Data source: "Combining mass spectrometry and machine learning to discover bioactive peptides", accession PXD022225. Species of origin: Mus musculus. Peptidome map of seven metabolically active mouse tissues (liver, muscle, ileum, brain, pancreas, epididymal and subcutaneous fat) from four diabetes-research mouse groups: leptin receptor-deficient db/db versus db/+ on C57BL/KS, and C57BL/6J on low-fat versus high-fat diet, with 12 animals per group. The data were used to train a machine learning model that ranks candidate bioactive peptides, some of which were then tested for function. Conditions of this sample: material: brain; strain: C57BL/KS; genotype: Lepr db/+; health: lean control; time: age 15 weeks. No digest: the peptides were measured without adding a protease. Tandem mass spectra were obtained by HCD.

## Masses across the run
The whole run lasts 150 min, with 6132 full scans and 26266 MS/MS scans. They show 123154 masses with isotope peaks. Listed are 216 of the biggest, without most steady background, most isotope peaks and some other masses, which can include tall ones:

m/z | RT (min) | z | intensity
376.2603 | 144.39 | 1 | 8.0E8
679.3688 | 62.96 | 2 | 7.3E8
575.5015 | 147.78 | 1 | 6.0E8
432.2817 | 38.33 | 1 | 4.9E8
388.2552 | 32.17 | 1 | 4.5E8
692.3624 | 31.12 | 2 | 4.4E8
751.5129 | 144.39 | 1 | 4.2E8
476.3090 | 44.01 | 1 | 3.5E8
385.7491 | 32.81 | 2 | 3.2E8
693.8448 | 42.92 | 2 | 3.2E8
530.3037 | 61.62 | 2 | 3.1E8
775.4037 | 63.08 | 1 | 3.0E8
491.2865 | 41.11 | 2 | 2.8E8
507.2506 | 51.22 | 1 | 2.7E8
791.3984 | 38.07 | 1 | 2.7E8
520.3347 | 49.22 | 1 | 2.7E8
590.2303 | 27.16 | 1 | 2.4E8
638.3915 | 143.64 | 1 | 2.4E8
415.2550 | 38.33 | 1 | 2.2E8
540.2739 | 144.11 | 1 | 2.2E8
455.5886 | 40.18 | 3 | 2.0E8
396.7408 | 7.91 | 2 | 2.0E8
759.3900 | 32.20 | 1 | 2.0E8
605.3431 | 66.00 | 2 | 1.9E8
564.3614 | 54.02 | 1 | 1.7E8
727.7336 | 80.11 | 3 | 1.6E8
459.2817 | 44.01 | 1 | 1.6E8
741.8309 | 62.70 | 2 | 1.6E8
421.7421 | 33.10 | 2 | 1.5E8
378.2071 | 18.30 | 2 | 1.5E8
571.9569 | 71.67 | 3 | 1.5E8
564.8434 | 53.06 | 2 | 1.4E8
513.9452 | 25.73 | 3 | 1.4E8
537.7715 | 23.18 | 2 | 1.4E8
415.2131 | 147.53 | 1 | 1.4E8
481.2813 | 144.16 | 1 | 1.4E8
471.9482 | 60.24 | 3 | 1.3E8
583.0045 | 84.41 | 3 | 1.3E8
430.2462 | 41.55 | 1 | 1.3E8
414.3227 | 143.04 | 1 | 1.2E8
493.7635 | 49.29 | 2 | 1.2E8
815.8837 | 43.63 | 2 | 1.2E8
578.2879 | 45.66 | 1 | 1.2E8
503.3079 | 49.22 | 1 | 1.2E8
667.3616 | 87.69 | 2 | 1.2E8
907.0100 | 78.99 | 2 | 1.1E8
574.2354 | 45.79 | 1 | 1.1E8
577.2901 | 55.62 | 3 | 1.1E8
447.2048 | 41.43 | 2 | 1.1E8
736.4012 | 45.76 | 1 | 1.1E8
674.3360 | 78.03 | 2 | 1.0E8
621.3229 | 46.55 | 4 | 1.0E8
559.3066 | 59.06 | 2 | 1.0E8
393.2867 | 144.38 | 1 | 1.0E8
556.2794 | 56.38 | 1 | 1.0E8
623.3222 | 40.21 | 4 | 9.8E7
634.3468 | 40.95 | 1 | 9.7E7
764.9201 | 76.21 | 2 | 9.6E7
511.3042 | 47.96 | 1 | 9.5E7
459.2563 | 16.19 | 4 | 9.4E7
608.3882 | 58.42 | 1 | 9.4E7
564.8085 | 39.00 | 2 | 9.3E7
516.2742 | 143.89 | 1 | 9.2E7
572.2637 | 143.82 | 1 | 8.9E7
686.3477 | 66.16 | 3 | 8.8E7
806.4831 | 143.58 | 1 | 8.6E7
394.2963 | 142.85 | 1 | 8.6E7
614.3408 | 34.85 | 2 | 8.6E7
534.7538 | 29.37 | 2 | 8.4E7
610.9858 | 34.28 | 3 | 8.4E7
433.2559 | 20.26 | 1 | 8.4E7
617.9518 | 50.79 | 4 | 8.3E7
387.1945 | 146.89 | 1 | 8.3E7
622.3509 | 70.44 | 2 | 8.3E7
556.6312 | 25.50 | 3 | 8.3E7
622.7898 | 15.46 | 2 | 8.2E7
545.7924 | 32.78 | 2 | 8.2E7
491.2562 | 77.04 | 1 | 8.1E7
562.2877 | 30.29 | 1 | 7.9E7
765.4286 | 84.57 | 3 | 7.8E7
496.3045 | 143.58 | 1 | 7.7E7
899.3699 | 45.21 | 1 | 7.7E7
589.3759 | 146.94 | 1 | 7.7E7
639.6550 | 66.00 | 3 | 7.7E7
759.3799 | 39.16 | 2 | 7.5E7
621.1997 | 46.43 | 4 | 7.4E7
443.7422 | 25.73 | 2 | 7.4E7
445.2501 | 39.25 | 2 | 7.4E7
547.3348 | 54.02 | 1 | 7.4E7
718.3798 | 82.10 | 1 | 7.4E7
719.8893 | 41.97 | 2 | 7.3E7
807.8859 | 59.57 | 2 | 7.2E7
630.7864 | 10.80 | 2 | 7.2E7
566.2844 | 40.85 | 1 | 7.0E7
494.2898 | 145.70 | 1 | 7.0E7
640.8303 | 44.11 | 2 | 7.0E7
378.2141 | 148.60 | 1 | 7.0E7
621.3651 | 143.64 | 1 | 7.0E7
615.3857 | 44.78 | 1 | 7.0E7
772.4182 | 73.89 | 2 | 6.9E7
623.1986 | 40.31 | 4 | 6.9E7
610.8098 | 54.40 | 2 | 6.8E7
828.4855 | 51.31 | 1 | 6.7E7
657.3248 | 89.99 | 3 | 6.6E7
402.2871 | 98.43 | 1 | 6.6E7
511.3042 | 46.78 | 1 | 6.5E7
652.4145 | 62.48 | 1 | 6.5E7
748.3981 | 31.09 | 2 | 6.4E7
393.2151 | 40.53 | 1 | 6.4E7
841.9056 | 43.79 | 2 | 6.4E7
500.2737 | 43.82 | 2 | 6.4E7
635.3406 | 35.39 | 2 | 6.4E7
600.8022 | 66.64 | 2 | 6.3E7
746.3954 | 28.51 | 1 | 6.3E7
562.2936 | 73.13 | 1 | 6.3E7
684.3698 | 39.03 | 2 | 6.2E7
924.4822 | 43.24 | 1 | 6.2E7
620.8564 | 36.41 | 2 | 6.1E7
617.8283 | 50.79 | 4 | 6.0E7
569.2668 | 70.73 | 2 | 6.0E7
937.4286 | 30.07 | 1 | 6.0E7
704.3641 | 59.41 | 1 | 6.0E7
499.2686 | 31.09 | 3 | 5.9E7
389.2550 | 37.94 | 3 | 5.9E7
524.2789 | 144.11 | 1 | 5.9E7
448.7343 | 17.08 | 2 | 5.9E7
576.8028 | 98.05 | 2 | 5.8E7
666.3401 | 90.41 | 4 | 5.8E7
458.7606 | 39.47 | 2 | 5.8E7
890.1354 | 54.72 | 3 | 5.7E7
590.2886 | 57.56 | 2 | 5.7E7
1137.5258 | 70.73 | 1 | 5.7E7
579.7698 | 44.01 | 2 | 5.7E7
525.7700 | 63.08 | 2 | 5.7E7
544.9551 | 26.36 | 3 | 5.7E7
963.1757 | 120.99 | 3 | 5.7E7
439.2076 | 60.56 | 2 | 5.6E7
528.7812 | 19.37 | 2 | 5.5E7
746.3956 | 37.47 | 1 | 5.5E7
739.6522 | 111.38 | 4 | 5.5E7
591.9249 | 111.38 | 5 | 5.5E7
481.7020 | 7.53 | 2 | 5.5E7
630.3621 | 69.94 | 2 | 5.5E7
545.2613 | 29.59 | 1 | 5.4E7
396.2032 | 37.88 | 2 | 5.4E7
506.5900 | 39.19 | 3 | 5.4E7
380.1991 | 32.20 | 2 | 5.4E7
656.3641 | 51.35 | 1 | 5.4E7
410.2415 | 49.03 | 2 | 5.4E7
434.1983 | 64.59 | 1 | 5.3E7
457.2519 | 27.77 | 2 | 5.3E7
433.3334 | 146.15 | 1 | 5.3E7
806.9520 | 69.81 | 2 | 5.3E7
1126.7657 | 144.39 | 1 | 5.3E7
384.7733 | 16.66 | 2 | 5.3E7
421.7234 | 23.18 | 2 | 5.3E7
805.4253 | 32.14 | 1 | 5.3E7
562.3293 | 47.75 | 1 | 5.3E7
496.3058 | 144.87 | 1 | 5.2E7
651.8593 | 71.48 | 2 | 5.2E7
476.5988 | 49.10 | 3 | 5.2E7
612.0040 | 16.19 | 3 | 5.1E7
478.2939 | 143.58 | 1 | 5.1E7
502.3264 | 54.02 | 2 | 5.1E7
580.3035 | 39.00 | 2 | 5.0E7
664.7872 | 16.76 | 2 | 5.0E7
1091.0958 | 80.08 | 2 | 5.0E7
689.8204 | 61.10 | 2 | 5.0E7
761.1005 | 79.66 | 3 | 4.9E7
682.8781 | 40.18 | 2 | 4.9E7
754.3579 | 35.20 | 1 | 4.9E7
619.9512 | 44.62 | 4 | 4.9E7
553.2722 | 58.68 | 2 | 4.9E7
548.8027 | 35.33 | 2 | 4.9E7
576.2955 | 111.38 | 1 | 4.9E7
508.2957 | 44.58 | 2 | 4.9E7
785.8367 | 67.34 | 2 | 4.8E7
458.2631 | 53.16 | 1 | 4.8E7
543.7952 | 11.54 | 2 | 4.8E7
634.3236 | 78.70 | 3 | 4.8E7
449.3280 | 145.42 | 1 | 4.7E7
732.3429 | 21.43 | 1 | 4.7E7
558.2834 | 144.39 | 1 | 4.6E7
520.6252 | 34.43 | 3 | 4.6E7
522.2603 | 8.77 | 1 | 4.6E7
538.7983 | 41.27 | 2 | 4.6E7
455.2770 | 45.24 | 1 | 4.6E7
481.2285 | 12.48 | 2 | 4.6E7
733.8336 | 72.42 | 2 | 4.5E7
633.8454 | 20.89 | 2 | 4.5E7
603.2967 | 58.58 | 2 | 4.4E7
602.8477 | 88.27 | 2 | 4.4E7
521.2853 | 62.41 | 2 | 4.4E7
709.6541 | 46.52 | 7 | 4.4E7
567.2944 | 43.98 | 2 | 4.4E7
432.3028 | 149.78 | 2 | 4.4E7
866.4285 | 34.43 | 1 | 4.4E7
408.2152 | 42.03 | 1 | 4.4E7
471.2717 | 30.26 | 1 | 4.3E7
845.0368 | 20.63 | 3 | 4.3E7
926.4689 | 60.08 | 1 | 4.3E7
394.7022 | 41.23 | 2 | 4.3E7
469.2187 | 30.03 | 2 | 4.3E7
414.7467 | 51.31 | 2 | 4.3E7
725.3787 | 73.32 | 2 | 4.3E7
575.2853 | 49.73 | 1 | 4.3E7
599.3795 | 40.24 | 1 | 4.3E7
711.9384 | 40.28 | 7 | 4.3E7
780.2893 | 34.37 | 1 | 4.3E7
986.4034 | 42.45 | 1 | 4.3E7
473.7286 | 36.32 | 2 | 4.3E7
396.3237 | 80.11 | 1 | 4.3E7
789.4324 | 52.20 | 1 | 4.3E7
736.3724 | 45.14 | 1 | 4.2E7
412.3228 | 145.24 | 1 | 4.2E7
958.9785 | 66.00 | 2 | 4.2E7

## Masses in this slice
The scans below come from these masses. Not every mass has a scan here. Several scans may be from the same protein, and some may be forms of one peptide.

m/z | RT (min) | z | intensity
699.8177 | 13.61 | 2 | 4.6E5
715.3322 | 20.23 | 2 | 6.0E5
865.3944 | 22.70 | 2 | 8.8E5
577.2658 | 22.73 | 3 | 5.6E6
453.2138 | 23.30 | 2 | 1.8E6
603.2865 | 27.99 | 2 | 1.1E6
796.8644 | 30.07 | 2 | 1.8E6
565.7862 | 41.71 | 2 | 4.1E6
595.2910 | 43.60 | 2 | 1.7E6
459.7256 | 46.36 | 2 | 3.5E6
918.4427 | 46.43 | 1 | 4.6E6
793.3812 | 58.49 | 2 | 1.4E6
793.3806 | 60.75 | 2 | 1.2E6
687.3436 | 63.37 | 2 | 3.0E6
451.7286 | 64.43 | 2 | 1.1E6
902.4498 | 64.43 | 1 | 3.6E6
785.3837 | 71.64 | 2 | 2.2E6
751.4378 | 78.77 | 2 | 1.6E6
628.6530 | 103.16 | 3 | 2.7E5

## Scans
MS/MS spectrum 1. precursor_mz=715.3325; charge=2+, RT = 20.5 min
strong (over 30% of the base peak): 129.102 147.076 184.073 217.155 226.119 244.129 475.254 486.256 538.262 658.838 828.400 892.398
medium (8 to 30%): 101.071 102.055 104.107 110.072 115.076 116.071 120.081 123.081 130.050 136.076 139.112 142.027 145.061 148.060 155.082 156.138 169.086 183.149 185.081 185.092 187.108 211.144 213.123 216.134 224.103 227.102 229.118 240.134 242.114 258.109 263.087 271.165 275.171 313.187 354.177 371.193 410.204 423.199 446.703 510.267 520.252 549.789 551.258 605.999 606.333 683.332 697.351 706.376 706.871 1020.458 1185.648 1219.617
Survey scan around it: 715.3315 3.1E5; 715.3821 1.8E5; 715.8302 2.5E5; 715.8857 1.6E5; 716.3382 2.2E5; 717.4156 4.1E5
Candidates:
#1 PSGPAGAPPM[+15.9949]PGGPHS (confidence 90%)
Fragment annotation: y6 (551.258); y9 (892.398); y9++ (446.703); y11 (1020.458); b2 (185.092); b3 (242.114); b5 (410.204); b7 (538.262); y9-CH4SO (828.400); b3-H2O (224.103); b7-H2O (520.252); a7 (510.267); prec-CH4SO++ (683.332); immonium H (110.072)

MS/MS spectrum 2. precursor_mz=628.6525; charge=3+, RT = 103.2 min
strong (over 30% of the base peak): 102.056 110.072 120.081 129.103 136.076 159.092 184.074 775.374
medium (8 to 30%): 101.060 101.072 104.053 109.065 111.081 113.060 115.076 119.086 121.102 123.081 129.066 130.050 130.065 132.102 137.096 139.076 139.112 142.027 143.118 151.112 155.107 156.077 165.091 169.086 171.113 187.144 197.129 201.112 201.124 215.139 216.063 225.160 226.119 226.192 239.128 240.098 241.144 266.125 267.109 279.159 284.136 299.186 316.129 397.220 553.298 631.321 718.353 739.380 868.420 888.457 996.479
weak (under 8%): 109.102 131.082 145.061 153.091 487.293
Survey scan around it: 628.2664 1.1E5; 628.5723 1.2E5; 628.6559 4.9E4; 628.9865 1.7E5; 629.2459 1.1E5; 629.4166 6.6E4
Candidates:
#1 [+42.0106]-GDKPIWEQIGSSFIQH (confidence 99%)
Fragment annotation: y1 (156.077); y2 (284.136); y3 (397.220); y5 (631.321); y6 (718.353); y7 (775.374); y8 (888.457); b5 (553.298); b6 (739.380); b7 (868.420); b8 (996.479); y2-H2O (266.125); y2-NH3 (267.109); immonium Q (101.072); immonium E (102.056); immonium H (110.072); immonium F (120.081); immonium W (159.092)

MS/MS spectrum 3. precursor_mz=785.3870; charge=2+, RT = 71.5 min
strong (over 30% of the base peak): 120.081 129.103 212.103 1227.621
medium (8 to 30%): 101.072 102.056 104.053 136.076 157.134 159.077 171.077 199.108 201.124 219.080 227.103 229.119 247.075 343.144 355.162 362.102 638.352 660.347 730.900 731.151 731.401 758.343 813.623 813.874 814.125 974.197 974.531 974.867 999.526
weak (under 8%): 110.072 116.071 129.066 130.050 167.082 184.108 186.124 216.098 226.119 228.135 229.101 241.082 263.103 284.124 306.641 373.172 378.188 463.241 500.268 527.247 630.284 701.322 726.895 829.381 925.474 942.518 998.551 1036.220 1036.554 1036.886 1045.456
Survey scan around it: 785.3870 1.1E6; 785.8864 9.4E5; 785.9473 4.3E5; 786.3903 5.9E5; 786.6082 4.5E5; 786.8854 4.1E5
Candidates:
#1 PNMPMPELPRPYGA (confidence 90%)
Fragment annotation: y6 (660.347); y9 (999.526); y9++ (500.268); y11 (1227.621); b2 (212.103); b3 (343.144); y2-H2O (129.066); a2 (184.108); immonium E (102.056); immonium M (104.053); immonium Y (136.076)

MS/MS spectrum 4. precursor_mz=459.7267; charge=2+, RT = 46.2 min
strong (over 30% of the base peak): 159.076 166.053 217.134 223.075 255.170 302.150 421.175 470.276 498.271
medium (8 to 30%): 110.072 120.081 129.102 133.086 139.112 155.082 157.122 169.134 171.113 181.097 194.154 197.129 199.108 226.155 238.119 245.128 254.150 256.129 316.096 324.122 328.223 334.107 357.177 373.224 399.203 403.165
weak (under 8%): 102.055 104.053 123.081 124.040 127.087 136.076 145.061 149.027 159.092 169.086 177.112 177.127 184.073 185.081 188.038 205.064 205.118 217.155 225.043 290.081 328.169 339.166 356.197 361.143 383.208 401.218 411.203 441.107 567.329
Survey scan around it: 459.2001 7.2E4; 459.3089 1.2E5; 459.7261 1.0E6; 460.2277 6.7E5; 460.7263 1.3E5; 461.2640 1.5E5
Candidates:
#1 PFGPVPTGM[+15.9949] (confidence 99%)
Fragment annotation: y1 (166.053); y2 (223.075); y3 (324.122); y4 (421.175); b2 (245.128); b3 (302.150); b4 (399.203); b5 (498.271); y1-CH4SO (102.055); y2-CH4SO (159.076); y2-H2O (205.064); y4-CH4SO (357.177); y4-H2O (403.165); a2 (217.134); a5 (470.276); internal-GP-CO (127.087); internal-GP (155.082); internal-PV-CO (169.134); internal-PT-CO (171.113); internal-PT-H2O (181.097); internal-PV (197.129); internal-PT (199.108); internal-PTG-H2O (238.119); internal-GPV (254.150); internal-PTG (256.129); internal-FGPV (401.218); immonium M (104.053); immonium F (120.081)

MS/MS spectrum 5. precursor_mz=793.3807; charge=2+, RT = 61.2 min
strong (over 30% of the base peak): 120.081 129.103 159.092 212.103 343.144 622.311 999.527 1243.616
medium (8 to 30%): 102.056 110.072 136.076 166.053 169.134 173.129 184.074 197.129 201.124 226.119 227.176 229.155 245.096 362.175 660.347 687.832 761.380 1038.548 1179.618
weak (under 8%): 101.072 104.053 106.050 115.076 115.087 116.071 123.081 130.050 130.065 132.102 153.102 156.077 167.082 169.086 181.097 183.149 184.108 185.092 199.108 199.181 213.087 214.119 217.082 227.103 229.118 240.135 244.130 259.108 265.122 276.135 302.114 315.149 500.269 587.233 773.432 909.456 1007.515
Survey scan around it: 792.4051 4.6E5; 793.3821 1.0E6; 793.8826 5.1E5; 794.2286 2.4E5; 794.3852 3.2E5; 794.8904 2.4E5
Relative to scan 3, this peptide measures about 15.99 Da heavier. Shared peaks include that scan's b2, b3, y6, y9 and y9++. Moved by the same mass: scan 3's y11 to 1243.616.
Candidates:
#1 PNMPM[+15.9949]PELPRPYGA (confidence 90%)
Fragment annotation: y6 (660.347); y7 (773.432); y9 (999.527); y9++ (500.269); y11 (1243.616); y11++ (622.311); y12++ (687.832); b2 (212.103); b3 (343.144); b5 (587.233); y11-CH4SO (1179.618); a2 (184.108); a3 (315.149); prec-CH4SO++ (761.380); immonium E (102.056); immonium M (104.053); immonium Y (136.076)

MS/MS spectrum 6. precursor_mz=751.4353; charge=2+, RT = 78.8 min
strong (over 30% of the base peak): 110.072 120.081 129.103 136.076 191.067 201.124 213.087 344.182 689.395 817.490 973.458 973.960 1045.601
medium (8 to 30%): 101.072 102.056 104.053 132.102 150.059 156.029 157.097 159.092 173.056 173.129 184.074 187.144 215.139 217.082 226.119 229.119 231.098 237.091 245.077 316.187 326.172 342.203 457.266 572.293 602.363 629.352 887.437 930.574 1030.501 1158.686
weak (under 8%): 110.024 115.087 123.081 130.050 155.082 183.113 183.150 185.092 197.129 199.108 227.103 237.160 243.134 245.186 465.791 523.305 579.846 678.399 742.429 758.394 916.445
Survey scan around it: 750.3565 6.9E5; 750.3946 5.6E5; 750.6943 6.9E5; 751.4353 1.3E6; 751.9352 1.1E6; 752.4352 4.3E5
Candidates:
#1 [+42.0106]-STLLDIKSSVLRQ (confidence 99%)
Fragment annotation: y5 (602.363); y6 (689.395); y7 (817.490); y8 (930.574); y8++ (465.791); y9 (1045.601); y9++ (523.305); y10 (1158.686); y10++ (579.846); b1 (130.050); b2 (231.098); b3 (344.182); b4 (457.266); b5 (572.293); b12++ (678.399); b2-H2O (213.087); b3-H2O (326.172); a1 (102.056); a3 (316.187); prec-H2O++ (742.429); internal-LLD (342.203); immonium Q (101.072)

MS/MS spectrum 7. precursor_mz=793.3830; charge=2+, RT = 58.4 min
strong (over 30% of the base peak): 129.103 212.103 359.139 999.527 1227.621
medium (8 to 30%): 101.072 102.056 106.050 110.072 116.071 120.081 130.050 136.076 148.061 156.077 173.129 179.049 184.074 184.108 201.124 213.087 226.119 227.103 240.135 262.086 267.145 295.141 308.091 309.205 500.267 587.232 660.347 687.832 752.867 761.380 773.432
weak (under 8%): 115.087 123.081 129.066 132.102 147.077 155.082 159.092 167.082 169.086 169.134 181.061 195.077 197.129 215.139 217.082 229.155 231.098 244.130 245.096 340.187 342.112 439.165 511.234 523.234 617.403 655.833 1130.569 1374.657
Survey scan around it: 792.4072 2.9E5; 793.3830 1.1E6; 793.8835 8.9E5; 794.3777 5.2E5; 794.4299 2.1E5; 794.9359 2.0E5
Same precursor as scan 5, but 3 min earlier. A modification may sit on another residue here, which would move the fragments between the two sites. Recurring here: that scan's b2, b5, y6, y7, y9, y9++ and y12++.
Candidates:
#1 PNM[+15.9949]PMPELPRPYGA (confidence 98%)
Fragment annotation: y2 (147.077); y6 (660.347); y7 (773.432); y9 (999.527); y9++ (500.267); y10 (1130.569); y11 (1227.621); y12 (1374.657); y12++ (687.832); b2 (212.103); b3 (359.139); b5 (587.232); y2-H2O (129.066); y12-CH4SO++ (655.833); b2-NH3 (195.077); b3-CH4SO (295.141); b3-NH3 (342.112); b4-NH3 (439.165); b5-CH4SO (523.234); a2 (184.108); prec-CH4SO++ (761.380); internal-PE (227.103); internal-M[+15.9949]P (245.096); internal-NM[+15.9949] (262.086); internal-PEL (340.187); immonium E (102.056); immonium Y (136.076)

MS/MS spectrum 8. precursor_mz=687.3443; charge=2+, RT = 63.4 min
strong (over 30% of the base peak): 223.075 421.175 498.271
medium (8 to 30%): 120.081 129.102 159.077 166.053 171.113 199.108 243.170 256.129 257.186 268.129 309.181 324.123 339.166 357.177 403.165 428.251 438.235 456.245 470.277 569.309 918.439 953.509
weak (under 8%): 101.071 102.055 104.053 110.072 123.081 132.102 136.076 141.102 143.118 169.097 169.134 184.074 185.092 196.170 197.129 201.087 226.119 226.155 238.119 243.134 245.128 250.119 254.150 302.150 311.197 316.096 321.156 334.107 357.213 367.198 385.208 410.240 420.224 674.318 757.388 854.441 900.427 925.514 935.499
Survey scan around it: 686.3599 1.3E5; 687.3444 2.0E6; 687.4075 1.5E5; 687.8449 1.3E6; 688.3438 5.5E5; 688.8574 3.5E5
Compared with scan 4, this peptide measures about 455.24 Da heavier. Recurring here: that scan's y1, y2, y3 and y4. Moved by the same mass: scan 4's b3 to 757.388 (b8 here), b4 to 854.441 (b9 here), b5 to 953.509 (b10 here).
Candidates:
#1 APSTVPFGPVPTGM[+15.9949] (confidence 99%)
Fragment annotation: y1 (166.053); y2 (223.075); y3 (324.123); y4 (421.175); y7 (674.318); y9 (918.439); b2 (169.097); b3 (256.129); b4 (357.177); b5 (456.245); b8 (757.388); b9 (854.441); b10 (953.509); y1-CH4SO (102.055); y2-CH4SO (159.077); y4-H2O (403.165); y9-H2O (900.427); b3-H2O (238.119); b4-H2O (339.166); b5-H2O (438.235); b10-H2O (935.499); a2 (141.102); a5 (428.251); a10 (925.514); internal-VP-CO (169.134); internal-PT-CO (171.113); internal-PS (185.092); internal-VP (197.129); internal-PT (199.108); internal-PF (245.128); internal-GPV (254.150); internal-PFG (302.150); internal-PSTV (385.208); internal-PFGPV (498.271); immonium M (104.053); immonium F (120.081)

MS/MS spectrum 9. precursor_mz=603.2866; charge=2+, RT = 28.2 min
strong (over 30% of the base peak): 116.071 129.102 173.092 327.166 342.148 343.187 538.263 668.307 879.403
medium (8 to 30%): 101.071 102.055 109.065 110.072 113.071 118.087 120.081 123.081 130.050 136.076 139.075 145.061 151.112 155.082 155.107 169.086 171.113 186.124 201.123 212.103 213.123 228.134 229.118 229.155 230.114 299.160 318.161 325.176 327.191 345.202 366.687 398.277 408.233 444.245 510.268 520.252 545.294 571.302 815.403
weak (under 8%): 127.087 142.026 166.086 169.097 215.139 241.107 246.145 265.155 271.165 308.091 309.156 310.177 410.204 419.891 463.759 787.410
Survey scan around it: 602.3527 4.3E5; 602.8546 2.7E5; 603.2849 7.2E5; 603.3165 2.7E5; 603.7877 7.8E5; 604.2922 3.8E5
Relative to scan 1, this peptide measures about 224.09 Da lighter. Shared peaks include that scan's b5 and b7. Moved by the same mass: scan 1's y6 to 327.166 (y4 here), y9 to 668.307 (y7 here).
Candidates:
#1 PSGPAGAPPM[+15.9949]PGGP (confidence 90%)
Fragment annotation: y1 (116.071); y2 (173.092); y3 (230.114); y4 (327.166); y7 (668.307); b5 (410.204); b7 (538.263); b10 (879.403); y2-H2O (155.082); y3-H2O (212.103); y4-H2O (309.156); b7-H2O (520.252); b10-CH4SO (815.403); a7 (510.268); internal-PPM[+15.9949] (342.148)

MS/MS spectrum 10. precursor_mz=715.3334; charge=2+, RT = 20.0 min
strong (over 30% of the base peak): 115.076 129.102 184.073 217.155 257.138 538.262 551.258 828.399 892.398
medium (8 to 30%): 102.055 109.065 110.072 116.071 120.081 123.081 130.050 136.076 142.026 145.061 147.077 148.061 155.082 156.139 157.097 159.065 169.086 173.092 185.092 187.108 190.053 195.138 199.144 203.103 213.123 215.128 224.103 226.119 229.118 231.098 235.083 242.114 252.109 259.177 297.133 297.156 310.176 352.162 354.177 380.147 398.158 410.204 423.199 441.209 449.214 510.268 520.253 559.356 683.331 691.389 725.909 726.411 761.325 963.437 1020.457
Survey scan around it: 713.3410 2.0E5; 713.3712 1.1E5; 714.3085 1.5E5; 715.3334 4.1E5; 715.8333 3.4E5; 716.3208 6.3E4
The same precursor as scan 1. The peaks in common include that scan's b2, b3, b5, b7, y6, y9 and y11.
Candidates:
#1 PSGPAGAPPM[+15.9949]PGGPHS (confidence 90%)
Fragment annotation: y6 (551.258); y9 (892.398); y10 (963.437); y11 (1020.457); b2 (185.092); b3 (242.114); b5 (410.204); b7 (538.262); y9-CH4SO (828.399); b3-H2O (224.103); b6-H2O (449.214); b7-H2O (520.253); a2 (157.097); a7 (510.268); prec-CH4SO++ (683.331); internal-GPA (226.119); internal-PAGA (297.156); immonium H (110.072)

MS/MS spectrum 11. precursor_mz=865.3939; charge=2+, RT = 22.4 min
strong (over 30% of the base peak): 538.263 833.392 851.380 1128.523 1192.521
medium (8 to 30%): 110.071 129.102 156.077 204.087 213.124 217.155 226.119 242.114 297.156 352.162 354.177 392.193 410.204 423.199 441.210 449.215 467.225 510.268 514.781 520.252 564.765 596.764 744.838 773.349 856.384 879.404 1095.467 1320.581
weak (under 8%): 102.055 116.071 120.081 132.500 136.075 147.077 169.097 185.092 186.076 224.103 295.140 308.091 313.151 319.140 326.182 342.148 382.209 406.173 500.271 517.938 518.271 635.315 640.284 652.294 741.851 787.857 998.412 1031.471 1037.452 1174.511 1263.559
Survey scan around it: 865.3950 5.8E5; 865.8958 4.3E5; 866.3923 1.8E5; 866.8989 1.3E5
Compared with scan 10, the neutral mass is about 300.12 Da heavier. The peaks in common include scan 10's b2, b3, b5 and b7. Shifted by that mass: that scan's y6 to 851.380 (y8 here), y9 to 1192.521 (y11 here), y10 to 1263.559 (y12 here), y11 to 1320.581 (y13 here).
Candidates:
#1 PSGPAGAPPM[+15.9949]PGGPHSYH (confidence 99%)
Fragment annotation: y1 (156.077); y2 (319.140); y3 (406.173); y5 (640.284); y8 (851.380); y9 (998.412); y10 (1095.467); y11 (1192.521); y11++ (596.764); y12 (1263.559); y13 (1320.581); y15++ (744.838); y16++ (773.349); b2 (185.092); b3 (242.114); b5 (410.204); b6 (467.225); b7 (538.263); b8 (635.315); b10 (879.404); b17++ (787.857); y10-CH4SO (1031.471); y11-CH4SO (1128.523); y11-H2O (1174.511); y11-CH4SO++ (564.765); b3-H2O (224.103); b5-H2O (392.193); b6-H2O (449.215); b7-H2O (520.252); a5 (382.209); a7 (510.268); prec-CH4SO++ (833.392); prec-H2O++ (856.384); internal-PA (169.097); internal-GPA (226.119); internal-PAGA (297.156); internal-SGPA (313.151); internal-PPM[+15.9949] (342.148); immonium H (110.071); immonium Y (136.075)

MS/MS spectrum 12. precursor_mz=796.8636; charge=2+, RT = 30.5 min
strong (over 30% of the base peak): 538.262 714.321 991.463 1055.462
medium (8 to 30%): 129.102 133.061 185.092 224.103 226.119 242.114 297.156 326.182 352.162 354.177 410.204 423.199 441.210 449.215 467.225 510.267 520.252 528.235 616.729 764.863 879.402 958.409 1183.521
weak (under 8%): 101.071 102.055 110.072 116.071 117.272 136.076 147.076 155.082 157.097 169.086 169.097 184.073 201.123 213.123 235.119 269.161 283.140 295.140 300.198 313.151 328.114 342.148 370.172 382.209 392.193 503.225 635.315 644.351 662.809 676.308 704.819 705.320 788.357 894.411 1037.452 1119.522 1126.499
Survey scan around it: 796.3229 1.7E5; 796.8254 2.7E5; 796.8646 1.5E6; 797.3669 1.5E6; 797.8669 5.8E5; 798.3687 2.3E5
Compared with scan 11, this peptide measures about 137.06 Da lighter. Recurring here: scan 11's b2, b3, b5, b6, b7, b8 and b10. Shifted by that mass, divided by the ion's charge: scan 11's y5 to 503.225 (y4 here), y8 to 714.321 (y7 here), y10 to 958.409 (y9 here), y11 to 1055.462 (y10 here), y11++ to 528.235 (y10++ here).
Candidates:
#1 PSGPAGAPPM[+15.9949]PGGPHSY (confidence 99%)
Fragment annotation: y4 (503.225); y7 (714.321); y9 (958.409); y10 (1055.462); y10++ (528.235); y11 (1126.499); y12 (1183.521); y14++ (676.308); y15++ (704.819); b2 (185.092); b3 (242.114); b5 (410.204); b6 (467.225); b7 (538.262); b8 (635.315); b10 (879.402); b15++ (662.809); y9-CH4SO (894.411); y10-CH4SO (991.463); y10-H2O (1037.452); y12-CH4SO (1119.522); b3-H2O (224.103); b5-H2O (392.193); b6-H2O (449.215); b7-H2O (520.252); a2 (157.097); a5 (382.209); a7 (510.267); prec-CH4SO++ (764.863); internal-GP (155.082); internal-PA (169.097); internal-GPA (226.119); internal-PH (235.119); internal-GPAG (283.140); internal-PAGA (297.156); internal-SGPA (313.151); internal-PPM[+15.9949] (342.148); immonium H (110.072); immonium Y (136.076); y15++ isotope (705.320)

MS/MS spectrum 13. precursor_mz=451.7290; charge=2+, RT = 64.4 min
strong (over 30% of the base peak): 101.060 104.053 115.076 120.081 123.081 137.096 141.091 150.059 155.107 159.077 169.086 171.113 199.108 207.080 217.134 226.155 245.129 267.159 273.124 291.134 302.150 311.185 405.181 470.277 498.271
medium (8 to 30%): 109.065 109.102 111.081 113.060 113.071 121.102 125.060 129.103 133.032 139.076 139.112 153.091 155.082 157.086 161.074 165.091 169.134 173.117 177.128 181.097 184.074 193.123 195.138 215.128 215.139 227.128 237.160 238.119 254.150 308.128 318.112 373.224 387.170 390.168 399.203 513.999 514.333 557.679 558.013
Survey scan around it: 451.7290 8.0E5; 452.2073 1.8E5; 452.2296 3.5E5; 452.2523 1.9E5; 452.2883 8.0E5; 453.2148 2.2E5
Compared with scan 4, this peptide measures about 16.00 Da lighter. Shared peaks include that scan's b2, b3, b4 and b5. Moved by the same mass: that scan's y1 to 150.059, y2 to 207.080, y3 to 308.128, y4 to 405.181.
Candidates:
#1 PFGPVPTGM (confidence 99%)
Fragment annotation: y1 (150.059); y2 (207.080); y3 (308.128); y4 (405.181); b2 (245.129); b3 (302.150); b4 (399.203); b5 (498.271); y4-H2O (387.170); a2 (217.134); a5 (470.277); internal-GPV (254.150); immonium M (104.053); immonium F (120.081)

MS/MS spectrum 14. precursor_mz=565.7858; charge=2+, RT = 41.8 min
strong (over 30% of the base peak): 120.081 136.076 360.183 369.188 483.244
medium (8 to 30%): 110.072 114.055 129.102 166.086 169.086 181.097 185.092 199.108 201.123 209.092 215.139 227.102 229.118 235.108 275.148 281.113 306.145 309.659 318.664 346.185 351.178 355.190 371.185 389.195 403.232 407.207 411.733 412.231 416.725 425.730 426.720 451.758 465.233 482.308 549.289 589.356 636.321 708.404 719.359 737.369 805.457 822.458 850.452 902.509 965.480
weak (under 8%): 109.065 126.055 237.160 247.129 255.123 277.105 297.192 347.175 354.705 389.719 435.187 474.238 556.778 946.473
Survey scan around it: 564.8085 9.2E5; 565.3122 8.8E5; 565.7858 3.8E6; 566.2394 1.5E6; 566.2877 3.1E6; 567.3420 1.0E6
Candidates:
#1 [+42.0106]-AAARHSTLDF (confidence 99%)
Fragment annotation: y1 (166.086); y2 (281.113); y8 (946.473); b1 (114.055); b2 (185.092); b4 (412.231); b5 (549.289); b5++ (275.148); b6 (636.321); b6++ (318.664); b7 (737.369); b7++ (369.188); b8 (850.452); b8++ (425.730); b9 (965.480); b9++ (483.244); b6-H2O++ (309.659); b7-H2O (719.359); b7-H2O++ (360.183); b8-H2O++ (416.725); b9-H2O++ (474.238); a8 (822.458); prec-H2O++ (556.778); internal-LD-CO (201.123); internal-TL (215.139); internal-LD (229.118); immonium H (110.072); immonium F (120.081)

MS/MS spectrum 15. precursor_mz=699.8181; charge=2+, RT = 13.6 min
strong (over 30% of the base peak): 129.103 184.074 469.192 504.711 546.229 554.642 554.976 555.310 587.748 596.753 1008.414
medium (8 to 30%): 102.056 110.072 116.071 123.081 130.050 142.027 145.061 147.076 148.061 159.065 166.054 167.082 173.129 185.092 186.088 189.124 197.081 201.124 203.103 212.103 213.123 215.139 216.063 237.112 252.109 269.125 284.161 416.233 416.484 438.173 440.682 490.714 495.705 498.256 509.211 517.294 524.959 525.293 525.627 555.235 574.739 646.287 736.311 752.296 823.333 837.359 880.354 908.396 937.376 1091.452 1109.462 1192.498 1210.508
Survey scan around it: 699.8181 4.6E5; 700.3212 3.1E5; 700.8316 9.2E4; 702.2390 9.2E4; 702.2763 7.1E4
Candidates:
#1 GGHGEAGGEAGGATTVA (confidence 99%)
Fragment annotation: y2 (189.124); b3 (252.109); b5 (438.173); b6 (509.211); b9 (752.296); b10 (823.333); b11 (880.354); b11++ (440.682); b12 (937.376); b12++ (469.192); b13 (1008.414); b13++ (504.711); b14 (1109.462); b14++ (555.235); b15 (1210.508); b13-H2O++ (495.705); b14-H2O (1091.452); b14-H2O++ (546.229); b15-H2O (1192.498); b15-H2O++ (596.753); b16-H2O++ (646.287); internal-AGG (186.088); immonium E (102.056); immonium H (110.072)

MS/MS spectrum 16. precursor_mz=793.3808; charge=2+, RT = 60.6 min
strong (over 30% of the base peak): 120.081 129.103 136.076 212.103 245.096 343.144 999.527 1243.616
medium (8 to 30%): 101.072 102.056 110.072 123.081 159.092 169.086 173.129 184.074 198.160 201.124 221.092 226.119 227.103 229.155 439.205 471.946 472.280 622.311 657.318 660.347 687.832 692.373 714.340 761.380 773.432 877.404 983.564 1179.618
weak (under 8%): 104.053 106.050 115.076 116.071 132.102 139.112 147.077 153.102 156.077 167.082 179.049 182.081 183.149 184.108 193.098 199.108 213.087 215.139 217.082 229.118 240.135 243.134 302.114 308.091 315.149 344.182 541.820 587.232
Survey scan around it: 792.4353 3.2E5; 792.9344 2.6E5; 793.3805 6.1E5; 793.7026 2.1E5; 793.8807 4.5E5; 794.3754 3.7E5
Same precursor as scan 5. Shared peaks include that scan's b3, b5, y6, y7, y9, y11, y11++ and y12++.
Candidates:
#1 PNMPM[+15.9949]PELPRPYGA (confidence 90%)
Fragment annotation: y2 (147.077); y6 (660.347); y7 (773.432); y9 (999.527); y11 (1243.616); y11++ (622.311); y12++ (687.832); b2 (212.103); b3 (343.144); b5 (587.232); y11-CH4SO (1179.618); a2 (184.108); a3 (315.149); prec-CH4SO++ (761.380); immonium E (102.056); immonium M (104.053); immonium Y (136.076)

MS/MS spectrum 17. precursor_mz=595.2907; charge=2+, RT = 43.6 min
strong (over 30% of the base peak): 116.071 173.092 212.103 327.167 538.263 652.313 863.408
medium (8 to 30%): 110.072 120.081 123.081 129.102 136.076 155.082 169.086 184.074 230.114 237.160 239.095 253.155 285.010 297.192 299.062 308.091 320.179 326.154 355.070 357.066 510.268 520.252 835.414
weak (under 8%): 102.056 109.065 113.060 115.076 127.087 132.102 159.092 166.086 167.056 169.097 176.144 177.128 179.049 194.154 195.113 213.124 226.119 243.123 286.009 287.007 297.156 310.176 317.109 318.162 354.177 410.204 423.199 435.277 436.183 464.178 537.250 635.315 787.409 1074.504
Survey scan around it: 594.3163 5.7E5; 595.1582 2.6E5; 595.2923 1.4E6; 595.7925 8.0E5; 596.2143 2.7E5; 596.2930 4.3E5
Compared with scan 9, this peptide measures about 15.99 Da lighter. Recurring here: that scan's b5, b7, y1, y2, y3 and y4. Moved by the same mass: scan 9's b10 to 863.408, y7 to 652.313.
Candidates:
#1 PSGPAGAPPMPGGP (confidence 99%)
Fragment annotation: y1 (116.071); y2 (173.092); y3 (230.114); y4 (327.167); y7 (652.313); b5 (410.204); b7 (538.263); b8 (635.315); b10 (863.408); b13 (1074.504); y2-H2O (155.082); y3-H2O (212.103); b7-H2O (520.252); a7 (510.268); a10 (835.414); internal-PA (169.097); internal-PP (195.113); internal-GPA (226.119); internal-PAGA (297.156); internal-PPM (326.154); internal-PPMPGG (537.250)

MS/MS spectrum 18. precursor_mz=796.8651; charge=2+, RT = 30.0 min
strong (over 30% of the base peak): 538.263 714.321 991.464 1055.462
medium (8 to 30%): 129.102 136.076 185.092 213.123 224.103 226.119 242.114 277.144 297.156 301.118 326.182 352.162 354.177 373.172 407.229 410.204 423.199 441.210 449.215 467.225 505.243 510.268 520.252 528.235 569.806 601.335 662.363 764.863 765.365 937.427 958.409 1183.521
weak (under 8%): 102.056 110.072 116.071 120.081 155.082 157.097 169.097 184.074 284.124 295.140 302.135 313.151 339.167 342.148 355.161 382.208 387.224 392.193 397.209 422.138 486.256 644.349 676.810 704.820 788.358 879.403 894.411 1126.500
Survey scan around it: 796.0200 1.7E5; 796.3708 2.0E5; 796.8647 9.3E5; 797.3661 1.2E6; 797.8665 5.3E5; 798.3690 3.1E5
The same precursor as scan 12. Shared peaks include that scan's b10, y7, y9, y10, y10++, y11, y12 and y15++.
Candidates:
#1 PSGPAGAPPM[+15.9949]PGGPHSY (confidence 99%)
Fragment annotation: y7 (714.321); y9 (958.409); y10 (1055.462); y10++ (528.235); y11 (1126.500); y12 (1183.521); y15++ (704.820); b2 (185.092); b3 (242.114); b4 (339.167); b5 (410.204); b6 (467.225); b7 (538.263); b10 (879.403); y9-CH4SO (894.411); y10-CH4SO (991.464); b3-H2O (224.103); b5-H2O (392.193); b6-H2O (449.215); b7-H2O (520.252); a2 (157.097); a5 (382.208); a7 (510.268); prec-CH4SO++ (764.863); internal-GP (155.082); internal-PA (169.097); internal-GPA (226.119); internal-PAGA (297.156); internal-SGPA (313.151); internal-PPM[+15.9949] (342.148); immonium H (110.072); immonium Y (136.076); prec-CH4SO++ isotope (765.365)

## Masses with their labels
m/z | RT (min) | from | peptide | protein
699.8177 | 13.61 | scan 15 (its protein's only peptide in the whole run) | GGHGEAGGEAGGATTVA | Timm29 (rests on one peptide)
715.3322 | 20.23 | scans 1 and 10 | PSGPAGAPPM[+15.9949]PGGPHS | Mapk1ip1l
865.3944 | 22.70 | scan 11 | PSGPAGAPPM[+15.9949]PGGPHSYH | Mapk1ip1l
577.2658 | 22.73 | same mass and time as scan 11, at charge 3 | PSGPAGAPPM[+15.9949]PGGPHSYH | Mapk1ip1l
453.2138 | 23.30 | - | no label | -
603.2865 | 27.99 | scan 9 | PSGPAGAPPM[+15.9949]PGGP | Mapk1ip1l
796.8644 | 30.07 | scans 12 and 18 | PSGPAGAPPM[+15.9949]PGGPHSY | Mapk1ip1l
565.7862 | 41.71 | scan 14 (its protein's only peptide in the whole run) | [+42.0106]-AAARHSTLDF | Sms (rests on one peptide)
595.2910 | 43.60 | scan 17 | PSGPAGAPPMPGGP | Mapk1ip1l
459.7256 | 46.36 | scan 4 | PFGPVPTGM[+15.9949] | Mapk1ip1l
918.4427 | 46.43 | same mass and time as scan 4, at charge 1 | PFGPVPTGM[+15.9949] | Mapk1ip1l
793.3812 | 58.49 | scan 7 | PNM[+15.9949]PMPELPRPYGA | Mapk1ip1l
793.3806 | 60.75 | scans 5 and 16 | PNMPM[+15.9949]PELPRPYGA | Mapk1ip1l
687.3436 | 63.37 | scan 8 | APSTVPFGPVPTGM[+15.9949] | Mapk1ip1l
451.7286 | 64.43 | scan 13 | PFGPVPTGM | Mapk1ip1l
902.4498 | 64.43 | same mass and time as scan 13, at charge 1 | PFGPVPTGM | Mapk1ip1l
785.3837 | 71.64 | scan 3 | PNMPMPELPRPYGA | Mapk1ip1l
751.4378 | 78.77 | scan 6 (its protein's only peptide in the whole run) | [+42.0106]-STLLDIKSSVLRQ | Baiap3 (rests on one peptide)
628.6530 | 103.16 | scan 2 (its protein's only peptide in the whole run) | [+42.0106]-GDKPIWEQIGSSFIQH | Nutf2 (rests on one peptide)

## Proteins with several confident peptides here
- Scans 1, 3, 4, 5, 7, 8, 9, 10, 11, 12, 13, 16, 17 and 18: 7 peptides of MAPK-interacting and spindle-stabilizing protein-like (Mapk1ip1l, Q8BH93). These scans cover residues 59-72, 120-133 and 225-242 of its 242 residues.